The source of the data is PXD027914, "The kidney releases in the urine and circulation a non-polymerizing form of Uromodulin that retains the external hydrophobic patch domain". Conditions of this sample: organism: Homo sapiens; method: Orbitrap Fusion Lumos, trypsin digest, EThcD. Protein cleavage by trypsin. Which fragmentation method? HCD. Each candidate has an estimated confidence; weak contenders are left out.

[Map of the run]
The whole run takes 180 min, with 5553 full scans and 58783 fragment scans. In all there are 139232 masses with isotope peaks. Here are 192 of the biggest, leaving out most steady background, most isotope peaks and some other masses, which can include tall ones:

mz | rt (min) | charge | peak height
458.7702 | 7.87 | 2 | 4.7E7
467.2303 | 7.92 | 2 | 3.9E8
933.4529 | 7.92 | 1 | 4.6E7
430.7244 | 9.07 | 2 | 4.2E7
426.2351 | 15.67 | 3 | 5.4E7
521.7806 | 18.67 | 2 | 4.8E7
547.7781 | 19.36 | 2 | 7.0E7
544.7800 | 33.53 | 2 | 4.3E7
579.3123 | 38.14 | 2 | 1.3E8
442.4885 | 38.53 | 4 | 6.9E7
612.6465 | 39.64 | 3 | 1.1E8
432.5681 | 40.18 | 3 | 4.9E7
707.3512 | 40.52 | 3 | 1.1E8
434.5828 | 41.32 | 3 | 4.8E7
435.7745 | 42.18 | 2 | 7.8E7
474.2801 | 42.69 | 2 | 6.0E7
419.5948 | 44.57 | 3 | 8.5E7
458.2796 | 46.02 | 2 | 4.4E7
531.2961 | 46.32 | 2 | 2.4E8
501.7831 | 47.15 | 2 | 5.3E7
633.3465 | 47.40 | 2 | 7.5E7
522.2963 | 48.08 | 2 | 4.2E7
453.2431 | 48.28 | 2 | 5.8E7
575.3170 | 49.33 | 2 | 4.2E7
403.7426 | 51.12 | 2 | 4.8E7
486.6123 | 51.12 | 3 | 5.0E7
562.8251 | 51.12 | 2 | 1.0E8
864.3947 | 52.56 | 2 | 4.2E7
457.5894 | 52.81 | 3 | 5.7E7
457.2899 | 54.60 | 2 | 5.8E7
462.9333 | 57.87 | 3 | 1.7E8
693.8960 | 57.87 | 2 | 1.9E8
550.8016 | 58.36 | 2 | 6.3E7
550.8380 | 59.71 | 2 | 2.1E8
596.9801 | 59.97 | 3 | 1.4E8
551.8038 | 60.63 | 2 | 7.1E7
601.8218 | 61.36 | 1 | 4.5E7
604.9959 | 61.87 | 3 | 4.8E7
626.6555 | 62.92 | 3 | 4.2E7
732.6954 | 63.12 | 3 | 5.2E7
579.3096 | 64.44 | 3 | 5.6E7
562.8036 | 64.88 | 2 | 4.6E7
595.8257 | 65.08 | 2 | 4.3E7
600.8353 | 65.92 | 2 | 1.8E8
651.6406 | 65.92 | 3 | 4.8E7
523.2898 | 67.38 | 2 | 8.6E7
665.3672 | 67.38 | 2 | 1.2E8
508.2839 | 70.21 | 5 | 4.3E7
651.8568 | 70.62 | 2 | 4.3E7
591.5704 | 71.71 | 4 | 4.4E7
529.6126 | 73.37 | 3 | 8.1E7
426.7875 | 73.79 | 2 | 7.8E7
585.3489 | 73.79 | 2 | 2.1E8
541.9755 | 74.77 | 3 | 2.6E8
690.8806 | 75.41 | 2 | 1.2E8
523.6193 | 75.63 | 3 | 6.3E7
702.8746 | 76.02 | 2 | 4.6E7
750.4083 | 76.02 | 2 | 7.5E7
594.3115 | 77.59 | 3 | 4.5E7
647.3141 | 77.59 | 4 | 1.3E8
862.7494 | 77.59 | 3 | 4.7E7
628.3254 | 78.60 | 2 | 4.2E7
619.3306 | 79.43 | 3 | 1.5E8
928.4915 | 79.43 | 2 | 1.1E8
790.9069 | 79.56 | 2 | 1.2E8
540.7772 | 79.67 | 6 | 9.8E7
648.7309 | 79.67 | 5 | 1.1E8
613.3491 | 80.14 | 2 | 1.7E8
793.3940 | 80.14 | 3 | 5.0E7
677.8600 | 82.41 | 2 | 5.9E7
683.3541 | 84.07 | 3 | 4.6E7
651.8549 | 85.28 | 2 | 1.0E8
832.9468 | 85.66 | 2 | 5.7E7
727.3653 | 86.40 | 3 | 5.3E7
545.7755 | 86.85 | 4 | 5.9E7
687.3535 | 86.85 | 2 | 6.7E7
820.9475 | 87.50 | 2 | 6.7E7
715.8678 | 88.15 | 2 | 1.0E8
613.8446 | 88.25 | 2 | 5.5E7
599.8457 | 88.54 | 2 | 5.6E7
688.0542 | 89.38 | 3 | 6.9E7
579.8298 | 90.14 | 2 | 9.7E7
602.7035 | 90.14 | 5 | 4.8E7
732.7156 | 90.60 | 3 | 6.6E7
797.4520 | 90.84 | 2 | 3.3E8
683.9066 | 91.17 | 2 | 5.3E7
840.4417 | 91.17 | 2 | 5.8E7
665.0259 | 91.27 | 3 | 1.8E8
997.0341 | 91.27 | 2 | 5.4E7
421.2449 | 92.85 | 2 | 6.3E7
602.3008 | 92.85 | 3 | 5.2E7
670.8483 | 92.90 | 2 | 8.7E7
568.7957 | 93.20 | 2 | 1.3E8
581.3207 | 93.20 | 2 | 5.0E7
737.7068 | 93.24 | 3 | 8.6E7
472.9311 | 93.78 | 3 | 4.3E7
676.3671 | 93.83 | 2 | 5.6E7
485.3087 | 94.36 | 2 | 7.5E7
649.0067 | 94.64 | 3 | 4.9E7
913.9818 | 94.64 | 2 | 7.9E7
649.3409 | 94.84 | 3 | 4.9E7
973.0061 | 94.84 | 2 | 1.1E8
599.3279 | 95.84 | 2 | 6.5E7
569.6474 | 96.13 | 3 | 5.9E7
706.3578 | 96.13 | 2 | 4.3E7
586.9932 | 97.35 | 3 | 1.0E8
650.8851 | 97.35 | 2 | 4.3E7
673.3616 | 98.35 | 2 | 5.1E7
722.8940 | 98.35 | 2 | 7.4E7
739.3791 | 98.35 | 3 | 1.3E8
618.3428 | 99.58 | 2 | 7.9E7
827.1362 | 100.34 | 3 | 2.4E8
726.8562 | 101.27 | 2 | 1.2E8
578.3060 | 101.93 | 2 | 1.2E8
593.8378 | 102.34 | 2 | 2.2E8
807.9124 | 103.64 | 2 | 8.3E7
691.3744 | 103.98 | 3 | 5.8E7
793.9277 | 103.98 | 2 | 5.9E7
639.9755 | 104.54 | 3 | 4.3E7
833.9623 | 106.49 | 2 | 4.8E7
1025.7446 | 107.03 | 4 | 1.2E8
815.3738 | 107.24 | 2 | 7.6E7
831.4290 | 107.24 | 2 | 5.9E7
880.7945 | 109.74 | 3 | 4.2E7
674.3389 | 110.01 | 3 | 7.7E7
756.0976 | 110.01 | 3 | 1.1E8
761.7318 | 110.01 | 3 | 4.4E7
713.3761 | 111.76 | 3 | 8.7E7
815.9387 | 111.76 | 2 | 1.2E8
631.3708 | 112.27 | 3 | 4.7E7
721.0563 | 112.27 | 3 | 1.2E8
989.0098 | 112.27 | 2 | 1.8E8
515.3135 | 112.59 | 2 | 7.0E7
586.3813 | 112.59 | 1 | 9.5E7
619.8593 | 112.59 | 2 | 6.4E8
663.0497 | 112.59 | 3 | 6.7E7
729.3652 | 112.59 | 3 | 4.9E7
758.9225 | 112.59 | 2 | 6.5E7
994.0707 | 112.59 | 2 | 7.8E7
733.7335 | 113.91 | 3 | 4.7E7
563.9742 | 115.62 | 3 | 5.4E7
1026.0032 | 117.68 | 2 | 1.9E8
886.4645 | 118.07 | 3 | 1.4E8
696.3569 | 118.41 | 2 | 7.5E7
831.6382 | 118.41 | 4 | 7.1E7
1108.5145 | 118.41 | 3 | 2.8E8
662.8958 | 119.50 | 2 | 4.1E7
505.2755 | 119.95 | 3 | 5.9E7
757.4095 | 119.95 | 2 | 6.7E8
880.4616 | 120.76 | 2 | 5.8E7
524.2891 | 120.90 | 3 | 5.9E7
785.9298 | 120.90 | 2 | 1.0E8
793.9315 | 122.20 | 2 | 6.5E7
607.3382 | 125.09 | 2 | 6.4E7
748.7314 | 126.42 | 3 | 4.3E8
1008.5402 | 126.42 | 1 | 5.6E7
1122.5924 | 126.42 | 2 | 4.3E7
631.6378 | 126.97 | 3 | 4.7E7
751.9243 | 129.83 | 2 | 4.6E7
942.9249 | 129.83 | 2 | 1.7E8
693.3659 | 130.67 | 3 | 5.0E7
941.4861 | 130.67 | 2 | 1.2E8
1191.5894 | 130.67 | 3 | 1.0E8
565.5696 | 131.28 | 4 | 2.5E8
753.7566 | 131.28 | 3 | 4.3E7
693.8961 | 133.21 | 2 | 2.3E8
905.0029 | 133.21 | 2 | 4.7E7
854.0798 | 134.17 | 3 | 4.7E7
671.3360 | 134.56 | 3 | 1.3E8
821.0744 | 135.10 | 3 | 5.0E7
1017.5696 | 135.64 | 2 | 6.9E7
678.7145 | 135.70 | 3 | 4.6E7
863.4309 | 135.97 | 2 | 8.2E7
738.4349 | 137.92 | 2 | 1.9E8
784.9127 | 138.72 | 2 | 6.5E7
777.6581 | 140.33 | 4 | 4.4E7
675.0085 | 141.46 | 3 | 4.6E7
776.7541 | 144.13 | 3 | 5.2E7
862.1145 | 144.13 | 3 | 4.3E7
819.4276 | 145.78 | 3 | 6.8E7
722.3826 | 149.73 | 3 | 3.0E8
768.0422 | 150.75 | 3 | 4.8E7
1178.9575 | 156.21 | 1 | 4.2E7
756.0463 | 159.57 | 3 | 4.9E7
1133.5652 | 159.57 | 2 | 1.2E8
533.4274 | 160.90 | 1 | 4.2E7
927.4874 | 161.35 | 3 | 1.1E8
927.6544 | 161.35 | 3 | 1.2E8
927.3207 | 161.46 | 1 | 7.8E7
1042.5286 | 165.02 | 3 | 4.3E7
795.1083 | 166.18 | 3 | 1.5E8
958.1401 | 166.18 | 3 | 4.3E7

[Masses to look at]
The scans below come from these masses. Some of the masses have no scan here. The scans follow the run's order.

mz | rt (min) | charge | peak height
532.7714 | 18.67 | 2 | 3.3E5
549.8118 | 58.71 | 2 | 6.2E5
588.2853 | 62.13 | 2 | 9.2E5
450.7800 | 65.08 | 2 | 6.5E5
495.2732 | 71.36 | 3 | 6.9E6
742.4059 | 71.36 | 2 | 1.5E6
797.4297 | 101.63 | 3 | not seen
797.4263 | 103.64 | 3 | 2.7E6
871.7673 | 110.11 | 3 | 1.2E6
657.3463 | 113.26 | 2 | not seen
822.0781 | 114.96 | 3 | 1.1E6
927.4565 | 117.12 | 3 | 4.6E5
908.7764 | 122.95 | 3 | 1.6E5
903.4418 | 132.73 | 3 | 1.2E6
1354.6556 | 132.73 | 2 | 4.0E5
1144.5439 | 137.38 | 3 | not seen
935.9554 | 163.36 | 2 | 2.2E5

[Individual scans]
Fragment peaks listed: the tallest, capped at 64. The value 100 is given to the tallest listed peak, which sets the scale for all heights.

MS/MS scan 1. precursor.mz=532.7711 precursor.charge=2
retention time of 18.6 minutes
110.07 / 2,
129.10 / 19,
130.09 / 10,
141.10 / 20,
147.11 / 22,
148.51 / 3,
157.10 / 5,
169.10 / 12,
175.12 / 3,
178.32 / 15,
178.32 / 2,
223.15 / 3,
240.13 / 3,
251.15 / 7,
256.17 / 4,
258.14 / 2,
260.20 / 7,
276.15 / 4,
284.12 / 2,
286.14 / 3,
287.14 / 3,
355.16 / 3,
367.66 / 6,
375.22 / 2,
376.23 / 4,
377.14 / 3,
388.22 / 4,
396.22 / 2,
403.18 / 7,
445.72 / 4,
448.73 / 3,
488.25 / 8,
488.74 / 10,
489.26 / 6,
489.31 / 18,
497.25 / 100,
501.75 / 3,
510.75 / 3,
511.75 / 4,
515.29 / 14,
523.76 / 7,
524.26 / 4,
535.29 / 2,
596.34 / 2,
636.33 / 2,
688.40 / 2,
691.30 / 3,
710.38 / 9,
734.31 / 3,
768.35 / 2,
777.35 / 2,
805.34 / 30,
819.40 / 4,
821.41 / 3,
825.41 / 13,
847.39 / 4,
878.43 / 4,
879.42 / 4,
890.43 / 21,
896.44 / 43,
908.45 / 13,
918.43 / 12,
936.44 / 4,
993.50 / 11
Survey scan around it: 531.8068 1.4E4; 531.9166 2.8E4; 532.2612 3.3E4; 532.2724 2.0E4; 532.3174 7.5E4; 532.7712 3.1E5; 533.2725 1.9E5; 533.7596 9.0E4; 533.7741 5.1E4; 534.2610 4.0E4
Peak identities: 147.11 y1 | 890.43 y9-H2O | 129.10 a2 | 908.45 y9 | 918.43 b10 | 130.09 y1-NH3 | 523.76 prec-H2O²⁺ | 157.10 b2 | 524.26 prec-NH3²⁺ | 445.72 y9-H2O²⁺ | 388.22 y4 | 821.41 y8 | 636.33 y6 | 535.29 y5
Proposed sequence: GVSGQTFGPSK
Chance of being right: 0.80

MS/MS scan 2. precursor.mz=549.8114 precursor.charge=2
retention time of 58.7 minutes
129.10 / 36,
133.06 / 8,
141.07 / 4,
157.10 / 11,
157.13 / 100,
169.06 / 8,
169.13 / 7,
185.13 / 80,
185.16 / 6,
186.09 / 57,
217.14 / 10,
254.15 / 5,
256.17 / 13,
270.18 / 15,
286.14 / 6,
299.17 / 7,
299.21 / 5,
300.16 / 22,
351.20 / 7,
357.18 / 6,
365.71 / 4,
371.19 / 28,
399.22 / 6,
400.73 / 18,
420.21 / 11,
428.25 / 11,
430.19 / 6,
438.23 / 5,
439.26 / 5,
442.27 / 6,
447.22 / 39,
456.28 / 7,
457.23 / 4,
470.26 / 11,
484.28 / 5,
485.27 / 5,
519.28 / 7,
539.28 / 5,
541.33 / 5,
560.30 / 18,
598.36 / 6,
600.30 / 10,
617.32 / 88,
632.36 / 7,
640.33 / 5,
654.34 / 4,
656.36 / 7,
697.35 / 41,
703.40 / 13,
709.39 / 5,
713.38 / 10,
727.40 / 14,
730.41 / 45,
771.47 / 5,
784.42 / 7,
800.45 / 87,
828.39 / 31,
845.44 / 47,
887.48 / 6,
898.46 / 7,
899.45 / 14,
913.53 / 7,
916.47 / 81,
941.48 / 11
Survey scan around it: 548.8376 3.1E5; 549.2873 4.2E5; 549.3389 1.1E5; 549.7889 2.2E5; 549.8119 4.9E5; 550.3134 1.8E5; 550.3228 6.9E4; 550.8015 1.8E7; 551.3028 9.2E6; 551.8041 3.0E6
Peak identities: 800.45 y8 | 186.09 b2 | 129.10 y1-H2O | 400.73 y8²⁺ | 703.40 y7 | 420.21 y4 | 169.06 b2-NH3 | 632.36 y6 | 913.53 y9 | 519.28 y5 | 299.17 b3
Proposed sequence: ANLPALVTGDK
Chance of being right: 0.99
Probably mixed in: ALADLGLKEGN, charge 2, m/z 550.80; its peaks: 133.06 y1 | 185.13 b2 | 256.17 b3 | 371.19 b4 | 447.22 y4 | 484.28 b5 | 560.30 y5 | 617.32 y6 | 730.41 y7 | 845.44 y8 | 916.47 y9

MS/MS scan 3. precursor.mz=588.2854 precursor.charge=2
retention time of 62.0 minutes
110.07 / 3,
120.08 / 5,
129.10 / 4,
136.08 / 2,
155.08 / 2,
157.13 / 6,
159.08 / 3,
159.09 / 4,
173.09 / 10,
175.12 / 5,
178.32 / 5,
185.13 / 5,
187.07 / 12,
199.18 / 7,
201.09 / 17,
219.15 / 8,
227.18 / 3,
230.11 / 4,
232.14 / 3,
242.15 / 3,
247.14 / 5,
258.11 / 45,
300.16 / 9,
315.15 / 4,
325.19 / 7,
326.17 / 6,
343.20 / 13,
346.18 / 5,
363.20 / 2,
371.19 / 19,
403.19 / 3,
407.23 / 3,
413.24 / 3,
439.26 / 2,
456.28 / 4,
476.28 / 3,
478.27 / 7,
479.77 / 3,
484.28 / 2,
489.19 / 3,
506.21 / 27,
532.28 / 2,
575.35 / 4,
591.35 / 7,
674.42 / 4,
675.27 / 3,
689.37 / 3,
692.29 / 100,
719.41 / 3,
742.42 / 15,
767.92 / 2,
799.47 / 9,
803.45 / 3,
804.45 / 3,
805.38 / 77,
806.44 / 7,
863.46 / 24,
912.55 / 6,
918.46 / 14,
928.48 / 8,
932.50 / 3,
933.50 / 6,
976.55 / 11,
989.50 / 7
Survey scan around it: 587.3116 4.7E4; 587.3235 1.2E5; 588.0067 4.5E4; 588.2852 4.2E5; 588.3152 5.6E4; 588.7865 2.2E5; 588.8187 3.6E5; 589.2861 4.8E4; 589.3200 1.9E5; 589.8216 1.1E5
Peak identities: 692.29 y5 | 805.38 y6 | 258.11 b3 | 506.21 y4 | 371.19 b4 | 918.46 y7 | 343.20 a4 | 187.07 b2 | 300.16 internal DAL | 989.50 y8 | 199.18 internal LL-CO | 157.13 internal AL-CO | 185.13 internal AL | 175.12 y1 | 346.18 y3 | 230.11 a3 | 159.09 immonium W | 456.28 a5 | 675.27 y5-NH3 | 227.18 internal LL | 232.14 y2 | 159.08 a2 | 413.24 internal DALL | 403.19 y6²⁺ | 489.19 y4-NH3 | 484.28 b5
Proposed sequence: ADALLWC[Carbamidomethyl]NGR
Chance of being right: 0.99
Probably mixed in: AELGSQLAM[Oxidation]LK, charge 2, m/z 588.82; its peaks: 201.09 b2 | 407.23 y3 | 478.27 y4 | 591.35 y5 | 719.41 y6 | 806.44 y7 | 863.46 y8 | 976.55 y9

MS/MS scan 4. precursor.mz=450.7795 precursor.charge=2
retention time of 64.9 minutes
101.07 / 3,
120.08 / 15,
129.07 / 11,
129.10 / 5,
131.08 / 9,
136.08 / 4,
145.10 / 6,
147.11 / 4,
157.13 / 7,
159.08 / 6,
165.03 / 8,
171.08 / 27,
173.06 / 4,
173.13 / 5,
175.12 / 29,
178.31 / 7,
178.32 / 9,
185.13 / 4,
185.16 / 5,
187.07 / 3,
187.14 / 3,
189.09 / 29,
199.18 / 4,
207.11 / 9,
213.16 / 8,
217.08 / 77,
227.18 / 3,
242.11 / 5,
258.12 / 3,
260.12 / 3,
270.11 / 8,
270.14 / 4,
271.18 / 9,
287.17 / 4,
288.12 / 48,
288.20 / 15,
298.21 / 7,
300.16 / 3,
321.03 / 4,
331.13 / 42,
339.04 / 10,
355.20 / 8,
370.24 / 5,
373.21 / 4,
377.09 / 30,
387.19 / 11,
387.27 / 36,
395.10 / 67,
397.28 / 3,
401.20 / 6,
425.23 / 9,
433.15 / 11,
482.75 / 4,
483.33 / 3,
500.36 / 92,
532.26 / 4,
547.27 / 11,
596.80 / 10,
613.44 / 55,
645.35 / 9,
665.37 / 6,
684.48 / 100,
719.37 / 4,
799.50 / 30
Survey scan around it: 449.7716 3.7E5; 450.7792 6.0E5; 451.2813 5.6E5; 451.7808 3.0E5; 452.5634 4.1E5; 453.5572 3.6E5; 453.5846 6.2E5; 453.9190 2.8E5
Peak identities: 684.48 y6 | 500.36 y4 | 217.08 b2 | 613.44 y5 | 288.12 b3 | 387.27 y3 | 799.50 y7 | 175.12 y1 | 189.09 a2 | 288.20 y2 | 271.18 y2-NH3 | 270.11 b3-H2O | 213.16 internal LV | 298.21 internal ALL | 157.13 internal AL-CO | 159.08 internal DA-CO | 401.20 b4 | 185.16 internal LV-CO | 370.24 y3-NH3 | 185.13 internal AL | 373.21 a4 | 199.18 internal LL-CO | 397.28 internal ALLV | 187.07 internal DA | 260.12 a3 | 300.16 internal DAL | 227.18 internal LL | 483.33 y4-NH3
Proposed sequence: TDALLVIR
Chance of being right: 0.99

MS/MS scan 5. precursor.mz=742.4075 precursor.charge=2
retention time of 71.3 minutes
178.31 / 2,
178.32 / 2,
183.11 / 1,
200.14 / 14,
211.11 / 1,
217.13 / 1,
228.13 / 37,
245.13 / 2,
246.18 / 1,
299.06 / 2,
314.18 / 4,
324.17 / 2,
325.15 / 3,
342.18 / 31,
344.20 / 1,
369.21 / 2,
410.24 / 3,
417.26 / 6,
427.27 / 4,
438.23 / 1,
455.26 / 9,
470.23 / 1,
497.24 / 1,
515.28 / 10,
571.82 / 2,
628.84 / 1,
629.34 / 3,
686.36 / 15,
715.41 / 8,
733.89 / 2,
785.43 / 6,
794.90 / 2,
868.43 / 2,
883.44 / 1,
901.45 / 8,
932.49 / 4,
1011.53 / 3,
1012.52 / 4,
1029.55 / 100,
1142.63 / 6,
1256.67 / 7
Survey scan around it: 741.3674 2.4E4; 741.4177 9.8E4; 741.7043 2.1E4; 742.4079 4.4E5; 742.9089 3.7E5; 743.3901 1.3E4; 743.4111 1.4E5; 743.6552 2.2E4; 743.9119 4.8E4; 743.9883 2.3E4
Peak identities: 1029.55 y9 | 228.13 b2 | 342.18 b3 | 686.36 y6 | 200.14 a2 | 515.28 y9²⁺ | 455.26 b4 | 1256.67 y11 | 417.26 y3 | 1142.63 y10 | 785.43 y7 | 932.49 y8 | 314.18 a3 | 427.27 a4 | 1012.52 y9-NH3 | 629.34 y5 | 1011.53 y9-H2O | 325.15 b3-NH3 | 571.82 y10²⁺ | 245.13 internal PF | 324.17 b3-H2O | 733.89 prec-NH3²⁺ | 628.84 y11²⁺ | 344.20 internal PFV | 438.23 b4-NH3 | 211.11 b2-NH3 | 217.13 internal PF-CO
Proposed sequence: NLNIPFVGPDNRK
Chance of being right: 0.99

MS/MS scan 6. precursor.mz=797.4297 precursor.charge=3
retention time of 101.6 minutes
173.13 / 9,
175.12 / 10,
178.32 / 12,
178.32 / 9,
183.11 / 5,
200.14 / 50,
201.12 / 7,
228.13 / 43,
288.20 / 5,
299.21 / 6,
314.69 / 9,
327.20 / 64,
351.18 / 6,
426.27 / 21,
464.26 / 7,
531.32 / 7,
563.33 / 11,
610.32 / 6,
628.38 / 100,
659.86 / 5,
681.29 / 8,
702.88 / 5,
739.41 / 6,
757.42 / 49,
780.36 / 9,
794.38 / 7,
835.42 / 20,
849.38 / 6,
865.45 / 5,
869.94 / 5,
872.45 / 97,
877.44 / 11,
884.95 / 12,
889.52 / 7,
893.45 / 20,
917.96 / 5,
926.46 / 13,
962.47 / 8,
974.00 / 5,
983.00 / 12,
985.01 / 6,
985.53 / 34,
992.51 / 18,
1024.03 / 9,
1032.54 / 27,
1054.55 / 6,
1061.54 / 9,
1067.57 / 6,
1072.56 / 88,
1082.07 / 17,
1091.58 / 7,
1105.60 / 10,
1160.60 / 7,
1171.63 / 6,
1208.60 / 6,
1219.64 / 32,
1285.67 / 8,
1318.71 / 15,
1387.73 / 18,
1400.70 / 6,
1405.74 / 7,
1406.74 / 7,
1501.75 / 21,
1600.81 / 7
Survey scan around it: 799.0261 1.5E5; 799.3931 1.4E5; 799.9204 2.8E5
Peak identities: 628.38 y6 | 872.45 y8 | 1072.56 y10 | 327.20 b3 | 200.14 a2 | 757.42 y7 | 228.13 b2 | 985.53 y9 | 1219.64 b12 | 1032.54 y20²⁺ | 426.27 b4 | 1501.75 y14 | 1387.73 b14-H2O | 1082.07 y21²⁺ | 1318.71 b13 | 926.46 y18²⁺ | 983.00 y19²⁺ | 175.12 y1 | 1105.60 b11 | 314.69 y6²⁺ | 1024.03 y20-NH3²⁺ | 173.13 internal VT-CO | 1285.67 y12 | 1406.74 b14 M+1 | 889.52 b9 | 201.12 internal VT | 1600.81 y15 | 1405.74 b14 | 531.32 y5 | 610.32 b12²⁺ | 1054.55 y10-H2O | 1400.70 y13 | 1171.63 y11 | 739.41 y7-H2O | 299.21 a3 | 351.18 internal GGHV | 917.96 y18-NH3²⁺ | 183.11 internal VT-H2O | 659.86 b13²⁺ | 288.20 y2 | 974.00 b19²⁺
Proposed sequence: NLVVIGGHVTDNVSIDEPSGVIR
Chance of being right: 0.99

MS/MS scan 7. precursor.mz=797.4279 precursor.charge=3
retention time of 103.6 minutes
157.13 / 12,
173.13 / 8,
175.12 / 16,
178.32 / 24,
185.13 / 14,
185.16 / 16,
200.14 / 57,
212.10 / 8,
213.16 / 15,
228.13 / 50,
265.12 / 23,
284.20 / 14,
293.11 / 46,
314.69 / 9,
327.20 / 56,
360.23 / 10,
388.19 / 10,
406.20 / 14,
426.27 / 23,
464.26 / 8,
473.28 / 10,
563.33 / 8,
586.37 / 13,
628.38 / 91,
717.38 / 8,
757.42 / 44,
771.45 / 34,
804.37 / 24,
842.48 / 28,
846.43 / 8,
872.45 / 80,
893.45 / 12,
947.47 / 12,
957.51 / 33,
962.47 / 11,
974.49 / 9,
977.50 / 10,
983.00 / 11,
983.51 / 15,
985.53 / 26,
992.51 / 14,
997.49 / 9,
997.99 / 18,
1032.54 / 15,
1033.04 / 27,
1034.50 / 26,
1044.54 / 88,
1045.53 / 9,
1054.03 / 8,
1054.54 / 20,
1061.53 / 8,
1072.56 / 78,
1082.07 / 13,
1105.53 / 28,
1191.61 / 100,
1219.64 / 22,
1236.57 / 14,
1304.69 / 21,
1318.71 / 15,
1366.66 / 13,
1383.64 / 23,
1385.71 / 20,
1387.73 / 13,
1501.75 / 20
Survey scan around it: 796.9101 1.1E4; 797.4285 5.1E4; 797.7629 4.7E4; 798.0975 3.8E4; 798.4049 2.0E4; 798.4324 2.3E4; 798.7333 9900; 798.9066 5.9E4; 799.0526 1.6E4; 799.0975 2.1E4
Same precursor as scan 6, but 2 min later. Recurring here: scan 6's y7, y8, y9, y10, y14, y19²⁺, y20²⁺ and y21²⁺.
Peak identities: 628.38 y6 | 872.45 y8 | 1072.56 y10 | 200.14 a2 | 327.20 b3 | 228.13 b2 | 757.42 y7 | 1033.04 y20²⁺ M+1 | 985.53 y9 | 426.27 b4 | 1219.64 b12 | 1501.75 y14 | 185.16 internal LV-CO | 175.12 y1 | 213.16 internal LV | 983.51 y19²⁺ M+1 | 1032.54 y20²⁺ | 1318.71 b13 | 1082.07 y21²⁺ | 1387.73 b14-H2O | 983.00 y19²⁺ | 974.49 y19-NH3²⁺ | 314.69 y6²⁺
Proposed sequence: NLVVIGGHVTDNVSIDEPSGVIR
Chance of being right: 0.99

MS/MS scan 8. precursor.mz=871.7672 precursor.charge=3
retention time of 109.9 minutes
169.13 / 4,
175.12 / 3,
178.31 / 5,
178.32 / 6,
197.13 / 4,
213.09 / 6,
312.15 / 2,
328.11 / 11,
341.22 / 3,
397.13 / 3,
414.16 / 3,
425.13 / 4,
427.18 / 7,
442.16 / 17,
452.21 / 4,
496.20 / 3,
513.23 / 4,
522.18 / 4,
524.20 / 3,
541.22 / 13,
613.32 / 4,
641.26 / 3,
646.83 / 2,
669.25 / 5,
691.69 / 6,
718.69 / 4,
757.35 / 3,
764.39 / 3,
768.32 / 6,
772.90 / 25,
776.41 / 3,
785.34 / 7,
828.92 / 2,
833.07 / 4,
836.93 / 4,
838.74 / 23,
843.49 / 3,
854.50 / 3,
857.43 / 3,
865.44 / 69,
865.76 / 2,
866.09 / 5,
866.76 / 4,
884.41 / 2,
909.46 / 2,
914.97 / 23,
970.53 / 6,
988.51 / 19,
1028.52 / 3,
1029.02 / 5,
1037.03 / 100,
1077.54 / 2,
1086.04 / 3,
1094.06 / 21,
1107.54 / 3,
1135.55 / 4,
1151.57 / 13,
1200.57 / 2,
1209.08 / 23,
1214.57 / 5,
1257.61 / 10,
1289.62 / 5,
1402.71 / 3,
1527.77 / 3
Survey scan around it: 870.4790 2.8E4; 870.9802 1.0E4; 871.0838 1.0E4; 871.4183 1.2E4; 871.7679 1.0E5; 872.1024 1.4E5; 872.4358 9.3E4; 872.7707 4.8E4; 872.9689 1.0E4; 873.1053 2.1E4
Peak identities: 1037.03 y18²⁺ | 865.44 y15²⁺ | 772.90 y13²⁺ | 838.74 y22³⁺ | 1209.08 y21²⁺ | 914.97 y16²⁺ | 1094.06 y19²⁺ | 988.51 y17²⁺ | 442.16 internal PDDN | 1151.57 y20²⁺ | 541.22 b5 | 328.11 internal PDD | 1257.61 y22²⁺ | 427.18 b4 | 785.34 b7 | 213.09 internal PD | 768.32 b7-NH3 | 866.09 prec-NH3³⁺ | 1029.02 y18-NH3²⁺ M+1 | 1135.55 y9 | 836.93 y14²⁺ | 169.13 a2 | 513.23 a5 | 197.13 b2 | 175.12 y1 | 1028.52 y18-NH3²⁺ | 757.35 a7 | 524.20 b5-NH3 | 1527.77 y13-NH3 | 764.39 y13-NH3²⁺ | 312.15 b3 | 865.76 prec-H2O³⁺ | 884.41 b8 | 1200.57 y21-NH3²⁺ | 909.46 y7
Proposed sequence: VPDDNPFVGQPGVRPEIWSYGQR
Chance of being right: 0.99

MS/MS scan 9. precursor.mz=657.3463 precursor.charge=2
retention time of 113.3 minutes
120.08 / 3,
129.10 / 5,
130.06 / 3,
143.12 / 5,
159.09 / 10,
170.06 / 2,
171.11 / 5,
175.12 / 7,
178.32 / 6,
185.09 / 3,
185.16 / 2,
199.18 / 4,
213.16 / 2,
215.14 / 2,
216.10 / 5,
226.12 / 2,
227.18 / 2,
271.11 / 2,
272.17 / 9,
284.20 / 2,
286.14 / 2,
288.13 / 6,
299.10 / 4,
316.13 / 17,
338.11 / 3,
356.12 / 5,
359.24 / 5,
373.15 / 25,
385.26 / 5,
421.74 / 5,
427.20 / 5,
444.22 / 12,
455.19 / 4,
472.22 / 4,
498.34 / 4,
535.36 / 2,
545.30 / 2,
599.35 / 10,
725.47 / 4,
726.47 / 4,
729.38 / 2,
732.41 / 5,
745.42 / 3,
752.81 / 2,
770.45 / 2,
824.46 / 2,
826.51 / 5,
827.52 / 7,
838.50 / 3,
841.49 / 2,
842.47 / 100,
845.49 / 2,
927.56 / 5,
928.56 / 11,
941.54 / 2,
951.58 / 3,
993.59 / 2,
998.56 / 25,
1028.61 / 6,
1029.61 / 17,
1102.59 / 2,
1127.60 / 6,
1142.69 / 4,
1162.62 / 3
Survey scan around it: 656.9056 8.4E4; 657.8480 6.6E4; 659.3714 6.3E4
Peak identities: 842.47 y8 | 373.15 b3 | 998.56 y10 | 316.13 b2 | 444.22 a4 | 159.09 immonium W | 175.12 y1 | 288.13 a2 | 1127.60 y11 | 359.24 y3 | 421.74 y8²⁺ | 472.22 b4 | 745.42 y7 | 185.09 internal PS | 545.30 y5 | 824.46 y8-H2O | 286.14 internal EGV | 941.54 y9
Proposed sequence: WEGVPSLADALR
Chance of being right: 0.99

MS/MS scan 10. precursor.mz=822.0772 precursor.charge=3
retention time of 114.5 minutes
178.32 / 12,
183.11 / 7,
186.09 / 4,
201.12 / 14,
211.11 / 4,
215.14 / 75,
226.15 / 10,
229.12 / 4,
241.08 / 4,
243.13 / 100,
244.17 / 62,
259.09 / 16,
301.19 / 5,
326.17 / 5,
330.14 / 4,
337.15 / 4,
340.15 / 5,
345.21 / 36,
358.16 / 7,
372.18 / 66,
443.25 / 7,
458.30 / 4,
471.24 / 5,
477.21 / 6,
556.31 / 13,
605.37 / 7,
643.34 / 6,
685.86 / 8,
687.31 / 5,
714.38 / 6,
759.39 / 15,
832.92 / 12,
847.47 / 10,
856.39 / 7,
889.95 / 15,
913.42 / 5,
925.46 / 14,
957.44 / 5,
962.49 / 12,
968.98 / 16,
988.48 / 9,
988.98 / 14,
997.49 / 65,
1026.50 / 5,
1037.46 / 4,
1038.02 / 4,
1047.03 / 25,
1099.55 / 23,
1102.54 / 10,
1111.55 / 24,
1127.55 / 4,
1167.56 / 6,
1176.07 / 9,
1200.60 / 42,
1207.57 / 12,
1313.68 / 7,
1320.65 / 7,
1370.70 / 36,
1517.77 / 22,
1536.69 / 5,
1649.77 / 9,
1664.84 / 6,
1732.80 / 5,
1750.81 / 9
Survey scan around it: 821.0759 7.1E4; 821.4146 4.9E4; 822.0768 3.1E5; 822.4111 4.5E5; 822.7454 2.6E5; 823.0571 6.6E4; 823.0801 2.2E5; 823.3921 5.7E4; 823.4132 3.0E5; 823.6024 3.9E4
Peak identities: 243.13 b2 | 215.14 a2 | 372.18 b3 | 997.49 y18²⁺ | 244.17 y2 | 1200.60 y10 | 345.21 y3 | 1370.70 y12 | 1047.03 y19²⁺ | 1111.55 y20²⁺ | 1099.55 y9 | 1517.77 y13 | 968.98 y17²⁺ | 259.09 internal EE | 889.95 y15²⁺ | 759.39 y13²⁺ | 925.46 y16²⁺ | 988.98 y18-NH3²⁺ | 201.12 internal EV-CO | 962.49 y8 | 832.92 y14²⁺ | 226.15 y2-H2O | 847.47 y7 | 1102.54 y20-H2O²⁺ | 988.48 y18-H2O²⁺ | 1176.07 y21²⁺ | 685.86 y12²⁺ | 358.16 internal EEV | 443.25 a4 | 605.37 y5 | 1313.68 y11 | 1167.56 y21-NH3²⁺ | 1664.84 y14 | 471.24 b4 | 340.15 internal EEV-H2O | 458.30 y4 | 330.14 internal GSAN | 241.08 internal EE-H2O | 211.11 internal EV-H2O | 186.09 internal AN | 1038.02 y19-H2O²⁺ | 229.12 internal EV
Proposed sequence: IEEVGSANFFGITHDNQFITPK
Chance of being right: 0.99

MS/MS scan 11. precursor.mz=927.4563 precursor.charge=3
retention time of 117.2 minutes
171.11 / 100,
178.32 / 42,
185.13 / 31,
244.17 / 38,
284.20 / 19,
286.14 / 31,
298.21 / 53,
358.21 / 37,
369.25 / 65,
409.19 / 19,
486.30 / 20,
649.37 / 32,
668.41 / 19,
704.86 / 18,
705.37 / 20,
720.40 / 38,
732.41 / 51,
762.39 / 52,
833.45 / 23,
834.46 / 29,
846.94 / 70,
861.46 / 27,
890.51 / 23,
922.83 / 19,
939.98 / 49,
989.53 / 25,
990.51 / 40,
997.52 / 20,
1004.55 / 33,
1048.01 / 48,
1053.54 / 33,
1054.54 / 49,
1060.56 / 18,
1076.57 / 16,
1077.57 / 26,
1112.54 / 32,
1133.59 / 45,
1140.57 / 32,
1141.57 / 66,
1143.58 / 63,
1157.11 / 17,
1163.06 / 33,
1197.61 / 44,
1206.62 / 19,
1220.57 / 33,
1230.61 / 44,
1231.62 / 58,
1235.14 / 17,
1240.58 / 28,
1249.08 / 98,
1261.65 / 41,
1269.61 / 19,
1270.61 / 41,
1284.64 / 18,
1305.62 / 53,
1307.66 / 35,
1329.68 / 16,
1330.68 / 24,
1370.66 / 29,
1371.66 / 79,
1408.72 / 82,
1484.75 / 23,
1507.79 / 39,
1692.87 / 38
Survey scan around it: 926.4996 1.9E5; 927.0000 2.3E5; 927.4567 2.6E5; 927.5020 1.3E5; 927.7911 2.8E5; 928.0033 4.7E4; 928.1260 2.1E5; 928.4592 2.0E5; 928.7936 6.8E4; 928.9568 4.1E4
Peak identities: 171.11 b2 | 1249.08 y22²⁺ | 1408.72 y12 | 846.94 y15²⁺ | 1305.62 y23²⁺ | 939.98 y16²⁺ | 1048.01 y18²⁺ | 1133.59 y10 | 1261.65 y11 | 990.51 y17²⁺ | 1507.79 y13 | 1692.87 y15 | 244.17 y2 | 720.40 y6 | 358.21 y3 | 1004.55 y9 | 1163.06 y20²⁺ | 1220.57 y21²⁺ | 649.37 y5 | 1112.54 y19²⁺ | 286.14 internal LGD | 1240.58 y22-NH3²⁺ | 890.51 y8 | 705.37 y12²⁺ M+1 | 486.30 y4 | 284.20 b3 | 704.86 y12²⁺
Proposed sequence: AVLGDTEDTWGQVFQENGLAYKNPK
Chance of being right: 0.99
Probably mixed in: AIIALTESGYTPLIM[Oxidation]SR, charge 2, m/z 926.50; its peaks: 185.13 b2 | 298.21 b3 | 369.25 b4 | 409.19 y3 | 732.41 y6 | 833.45 y7 | 1053.54 y9 | 1140.57 y10 | 1269.61 y11 | 1370.66 y12

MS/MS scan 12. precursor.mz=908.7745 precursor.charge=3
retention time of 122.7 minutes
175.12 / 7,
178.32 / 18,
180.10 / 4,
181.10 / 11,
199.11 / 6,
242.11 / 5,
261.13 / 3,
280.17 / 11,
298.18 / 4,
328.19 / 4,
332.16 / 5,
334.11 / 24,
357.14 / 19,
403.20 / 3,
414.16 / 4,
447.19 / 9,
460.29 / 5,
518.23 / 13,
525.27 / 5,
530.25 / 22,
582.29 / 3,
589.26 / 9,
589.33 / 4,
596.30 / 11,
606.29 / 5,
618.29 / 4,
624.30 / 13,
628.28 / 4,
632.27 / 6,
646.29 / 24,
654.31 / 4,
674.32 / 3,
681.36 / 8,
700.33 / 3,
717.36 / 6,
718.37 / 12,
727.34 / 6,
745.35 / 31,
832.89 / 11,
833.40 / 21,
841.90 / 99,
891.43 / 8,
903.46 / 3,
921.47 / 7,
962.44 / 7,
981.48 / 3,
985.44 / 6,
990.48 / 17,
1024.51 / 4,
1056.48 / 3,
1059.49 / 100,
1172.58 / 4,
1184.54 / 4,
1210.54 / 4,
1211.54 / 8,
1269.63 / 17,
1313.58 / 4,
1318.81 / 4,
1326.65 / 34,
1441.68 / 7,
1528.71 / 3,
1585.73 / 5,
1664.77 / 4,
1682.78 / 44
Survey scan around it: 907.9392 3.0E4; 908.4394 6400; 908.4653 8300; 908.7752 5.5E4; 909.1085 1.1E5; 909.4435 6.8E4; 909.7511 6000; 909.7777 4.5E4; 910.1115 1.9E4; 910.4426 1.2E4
Peak identities: 1059.49 y9 | 841.90 y16²⁺ | 1682.78 y16 | 1326.65 y12 | 745.35 b8 | 646.29 b7 | 334.11 b3 | 530.25 y9²⁺ | 833.40 y7 | 357.14 internal PGSD | 990.48 y19²⁺ | 1269.63 y11 | 518.23 b5 | 718.37 y6 | 280.17 internal VPT-H2O | 181.10 internal PT-H2O | 832.89 y16-H2O²⁺ | 447.19 b4 | 589.26 b6 | 681.36 b8-CH4SO | 891.43 y17²⁺ | 962.44 y8 | 175.12 y1 | 1441.68 y13 | 727.34 b8-H2O | 199.11 internal PT | 717.36 a8 | 460.29 y4 | 525.27 b6-CH4SO | 1585.73 y15 | 242.11 internal PGS | 332.16 internal AM[Oxidation]I | 589.33 y5 | 1024.51 b11-H2O | 414.16 internal PGSDG | 618.29 a7 | 1664.77 y16-H2O | 628.28 b7-H2O | 1172.58 y10 | 298.18 internal VPT | 403.20 internal AM[Oxidation]IA | 981.48 y19-H2O²⁺ | 261.13 internal M[Oxidation]I | 582.29 b7-CH4SO | 1528.71 y14
Proposed sequence: DAM[Oxidation]IAAGVPTVPGSDGPLPEDEETALR
Chance of being right: 0.99

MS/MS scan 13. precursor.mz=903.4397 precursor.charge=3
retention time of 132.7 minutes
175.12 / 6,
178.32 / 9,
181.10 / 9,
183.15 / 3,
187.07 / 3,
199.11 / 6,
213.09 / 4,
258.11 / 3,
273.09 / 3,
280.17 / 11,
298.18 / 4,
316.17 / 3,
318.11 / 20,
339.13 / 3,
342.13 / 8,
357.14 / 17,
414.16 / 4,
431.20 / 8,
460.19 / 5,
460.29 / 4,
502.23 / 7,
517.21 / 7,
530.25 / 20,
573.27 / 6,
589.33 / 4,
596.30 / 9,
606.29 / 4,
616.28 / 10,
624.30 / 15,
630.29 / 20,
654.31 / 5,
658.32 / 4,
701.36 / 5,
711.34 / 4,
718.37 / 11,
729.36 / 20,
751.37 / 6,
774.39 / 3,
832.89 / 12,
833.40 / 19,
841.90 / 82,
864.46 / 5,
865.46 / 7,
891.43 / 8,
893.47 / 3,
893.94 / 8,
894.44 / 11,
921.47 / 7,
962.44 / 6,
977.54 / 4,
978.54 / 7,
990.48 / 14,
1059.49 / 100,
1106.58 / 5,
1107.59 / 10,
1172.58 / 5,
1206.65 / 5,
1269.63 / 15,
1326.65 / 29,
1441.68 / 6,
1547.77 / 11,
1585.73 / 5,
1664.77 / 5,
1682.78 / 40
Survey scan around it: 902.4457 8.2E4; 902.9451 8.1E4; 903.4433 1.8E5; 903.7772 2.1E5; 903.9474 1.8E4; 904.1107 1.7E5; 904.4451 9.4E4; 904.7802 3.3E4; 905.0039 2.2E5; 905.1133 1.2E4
Relative to scan 12, the neutral mass is about 16.00 Da lighter. Recurring here: that scan's y11, y12, y13, y15, y16, y16²⁺, y17²⁺ and y19²⁺. Moved by the same mass: scan 12's b4 to 431.20, b5 to 502.23, b6 to 573.27, b7 to 630.29, b8 to 729.36.
Peak identities: 1059.49 y9 | 841.90 y16²⁺ | 1682.78 y16 | 1326.65 y12 | 630.29 b7 | 729.36 b8 | 318.11 b3 | 530.25 y9²⁺ | 833.40 y7 | 357.14 internal PGSD | 1269.63 y11 | 990.48 y19²⁺ | 832.89 y16-H2O²⁺ | 718.37 y6 | 280.17 internal VPT-H2O | 181.10 internal PT-H2O | 342.13 internal PED | 431.20 b4 | 891.43 y17²⁺ | 502.23 b5 | 573.27 b6 | 199.11 internal PT | 1441.68 y13 | 962.44 y8 | 175.12 y1 | 701.36 a8 | 1172.58 y10 | 1664.77 y16-H2O | 1585.73 y15 | 460.29 y4 | 414.16 internal PGSDG | 298.18 internal VPT | 589.33 y5 | 187.07 b2 | 316.17 internal AMI
Proposed sequence: DAMIAAGVPTVPGSDGPLPEDEETALR
Chance of being right: 0.99
Probably mixed in: QEPDEVEILSGVFEGR, charge 2, m/z 902.44; its peaks: 258.11 b2 | 751.37 y7 | 864.46 y8 | 977.54 y9 | 1106.58 y10

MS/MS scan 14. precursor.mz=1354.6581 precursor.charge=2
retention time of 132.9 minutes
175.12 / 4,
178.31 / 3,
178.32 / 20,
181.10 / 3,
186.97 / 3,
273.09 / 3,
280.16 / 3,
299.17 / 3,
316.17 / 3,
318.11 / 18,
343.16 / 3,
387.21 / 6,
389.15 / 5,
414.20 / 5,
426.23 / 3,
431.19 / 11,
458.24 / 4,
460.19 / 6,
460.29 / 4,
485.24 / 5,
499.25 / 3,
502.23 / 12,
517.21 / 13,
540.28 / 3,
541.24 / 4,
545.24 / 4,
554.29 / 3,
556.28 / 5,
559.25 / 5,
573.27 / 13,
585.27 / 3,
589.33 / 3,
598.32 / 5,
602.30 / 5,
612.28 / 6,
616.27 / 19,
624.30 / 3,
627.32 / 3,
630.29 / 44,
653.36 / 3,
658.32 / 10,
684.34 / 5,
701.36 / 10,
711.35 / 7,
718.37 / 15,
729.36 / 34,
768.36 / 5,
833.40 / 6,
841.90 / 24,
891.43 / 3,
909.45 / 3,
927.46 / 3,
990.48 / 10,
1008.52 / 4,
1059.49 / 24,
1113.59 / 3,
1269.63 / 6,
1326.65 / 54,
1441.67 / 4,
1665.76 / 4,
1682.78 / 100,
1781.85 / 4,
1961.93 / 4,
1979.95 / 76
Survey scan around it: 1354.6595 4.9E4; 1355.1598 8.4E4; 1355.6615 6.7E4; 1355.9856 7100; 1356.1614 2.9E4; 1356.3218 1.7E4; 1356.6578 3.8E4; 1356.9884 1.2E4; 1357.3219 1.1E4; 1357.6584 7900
Same neutral mass as scan 13, at another charge and at about the same time. Recurring here: scan 13's y9, y11, y12, y13, y16, y16²⁺, y17²⁺ and y19²⁺.
Peak identities: 1682.78 y16 | 1979.95 y19 | 1326.65 y12 | 630.29 b7 | 729.36 b8 | 1059.49 y9 | 841.90 y16²⁺ | 318.11 b3 | 718.37 y6 | 573.27 b6 | 502.23 b5 | 431.19 b4 | 990.48 y19²⁺ | 701.36 a8 | 711.35 b8-H2O | 833.40 y7 | 612.28 b7-H2O | 387.21 internal AMIA | 1269.63 y11 | 602.30 a7 | 1441.67 y13 | 1781.85 y17 | 1961.93 y19-H2O | 1665.76 y16-NH3 | 1008.52 b11-H2O | 460.29 y4 | 175.12 y1 | 589.33 y5 | 316.17 internal AMI | 891.43 y17²⁺ | 927.46 b10 | 299.17 internal AAGV | 909.45 b10-H2O
Proposed sequence: DAMIAAGVPTVPGSDGPLPEDEETALR
Chance of being right: 0.99

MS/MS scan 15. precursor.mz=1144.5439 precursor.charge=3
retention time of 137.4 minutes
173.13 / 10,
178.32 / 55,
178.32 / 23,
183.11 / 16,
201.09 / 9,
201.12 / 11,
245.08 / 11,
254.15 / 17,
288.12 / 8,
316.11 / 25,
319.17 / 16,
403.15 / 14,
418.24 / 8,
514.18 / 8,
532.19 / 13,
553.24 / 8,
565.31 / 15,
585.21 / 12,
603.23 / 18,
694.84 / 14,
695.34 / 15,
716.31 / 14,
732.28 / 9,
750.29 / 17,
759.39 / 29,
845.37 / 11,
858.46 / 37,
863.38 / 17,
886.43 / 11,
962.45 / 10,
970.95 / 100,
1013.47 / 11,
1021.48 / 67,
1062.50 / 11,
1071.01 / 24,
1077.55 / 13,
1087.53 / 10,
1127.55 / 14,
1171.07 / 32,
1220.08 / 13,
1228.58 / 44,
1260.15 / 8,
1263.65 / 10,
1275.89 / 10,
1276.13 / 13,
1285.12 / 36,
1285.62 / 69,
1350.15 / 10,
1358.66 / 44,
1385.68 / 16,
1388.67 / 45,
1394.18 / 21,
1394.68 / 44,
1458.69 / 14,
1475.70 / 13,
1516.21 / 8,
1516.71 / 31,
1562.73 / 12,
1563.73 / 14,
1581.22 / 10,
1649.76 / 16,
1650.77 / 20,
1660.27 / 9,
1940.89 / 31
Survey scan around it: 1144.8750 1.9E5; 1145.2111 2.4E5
Peak identities: 970.95 y19²⁺ | 1285.62 y25²⁺ M+1 | 1021.48 y20²⁺ | 1388.67 y13 | 1228.58 y24²⁺ | 1358.66 y26²⁺ | 1394.68 y27²⁺ M+1 | 858.46 y8 | 1285.12 y25²⁺ | 1171.07 y23²⁺ | 1940.89 y19 | 759.39 y7 | 316.11 internal AED | 1071.01 b21²⁺ | 1394.18 y27²⁺ | 1650.77 y32-H2O²⁺ | 863.38 b8 | 254.15 b3-H2O | 319.17 y3 | 183.11 b2-H2O | 1649.76 y16 | 565.31 y5 | 695.34 y13²⁺ M+1 | 694.84 y13²⁺ | 716.31 b7 | 403.15 internal SAED | 1127.55 y22²⁺ | 1458.69 y28²⁺ | 1563.73 y15 M+1 | 1220.08 y24-NH3²⁺ | 1475.70 y14 | 1562.73 y15 | 1062.50 y21-NH3²⁺ | 845.37 b8-H2O | 245.08 internal ED | 201.12 b2 | 1013.47 b20-H2O²⁺ | 173.13 a2 | 1350.15 y26-NH3²⁺ | 962.45 y19-NH3²⁺ | 1087.53 y10 | 201.09 internal AE | 553.24 internal PGHSSS | 288.12 internal SAE | 418.24 y4 | 1516.21 y29²⁺
Proposed sequence: ISAEDEAFIDSLVTPGHSSSPGFNDVGHFVSGR
Chance of being right: 0.99

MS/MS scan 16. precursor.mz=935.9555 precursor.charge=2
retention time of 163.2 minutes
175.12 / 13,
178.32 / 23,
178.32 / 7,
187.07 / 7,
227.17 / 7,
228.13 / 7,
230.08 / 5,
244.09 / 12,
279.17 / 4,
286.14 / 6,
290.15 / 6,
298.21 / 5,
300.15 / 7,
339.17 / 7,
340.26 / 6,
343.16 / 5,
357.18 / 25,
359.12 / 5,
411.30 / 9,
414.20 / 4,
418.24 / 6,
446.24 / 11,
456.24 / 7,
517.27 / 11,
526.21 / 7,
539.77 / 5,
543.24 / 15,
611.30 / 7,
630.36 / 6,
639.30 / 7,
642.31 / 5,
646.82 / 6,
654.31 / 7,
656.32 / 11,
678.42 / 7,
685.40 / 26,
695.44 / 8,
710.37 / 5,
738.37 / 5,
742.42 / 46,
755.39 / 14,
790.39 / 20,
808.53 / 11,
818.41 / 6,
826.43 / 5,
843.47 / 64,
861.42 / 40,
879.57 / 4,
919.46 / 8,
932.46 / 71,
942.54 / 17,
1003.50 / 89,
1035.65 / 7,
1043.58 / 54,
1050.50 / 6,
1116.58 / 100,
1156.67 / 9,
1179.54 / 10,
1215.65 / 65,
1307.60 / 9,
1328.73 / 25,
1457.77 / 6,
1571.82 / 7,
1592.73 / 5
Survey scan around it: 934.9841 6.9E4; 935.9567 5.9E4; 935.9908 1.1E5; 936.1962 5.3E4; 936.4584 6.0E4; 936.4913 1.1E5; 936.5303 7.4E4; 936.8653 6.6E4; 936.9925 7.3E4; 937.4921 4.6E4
Peak identities: 1179.54 b10 | 1307.60 b11 | 919.46 b8 | 654.31 b11²⁺ | 818.41 b7 | 1050.50 b9 | 1592.73 b14 | 230.08 b2 | 279.17 y2
Proposed sequence: DNPIQHLTMEQVDAIF
Chance of being right: 0.85

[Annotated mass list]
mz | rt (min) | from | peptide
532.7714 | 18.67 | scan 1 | GVSGQTFGPSK (uncertain)
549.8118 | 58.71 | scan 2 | ANLPALVTGDK
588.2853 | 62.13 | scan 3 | ADALLWC[Carbamidomethyl]NGR
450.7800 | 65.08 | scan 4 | TDALLVIR
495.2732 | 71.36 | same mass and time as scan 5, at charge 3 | NLNIPFVGPDNRK
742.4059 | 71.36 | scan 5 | NLNIPFVGPDNRK
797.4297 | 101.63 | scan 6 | NLVVIGGHVTDNVSIDEPSGVIR
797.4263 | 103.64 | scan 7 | NLVVIGGHVTDNVSIDEPSGVIR
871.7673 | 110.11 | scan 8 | VPDDNPFVGQPGVRPEIWSYGQR
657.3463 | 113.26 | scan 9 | WEGVPSLADALR
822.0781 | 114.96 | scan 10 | IEEVGSANFFGITHDNQFITPK
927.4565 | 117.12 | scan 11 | AVLGDTEDTWGQVFQENGLAYKNPK
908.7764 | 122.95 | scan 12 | DAM[Oxidation]IAAGVPTVPGSDGPLPEDEETALR
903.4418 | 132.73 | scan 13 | DAMIAAGVPTVPGSDGPLPEDEETALR
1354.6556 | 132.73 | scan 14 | DAMIAAGVPTVPGSDGPLPEDEETALR
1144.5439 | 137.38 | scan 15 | ISAEDEAFIDSLVTPGHSSSPGFNDVGHFVSGR
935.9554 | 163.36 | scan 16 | DNPIQHLTMEQVDAIF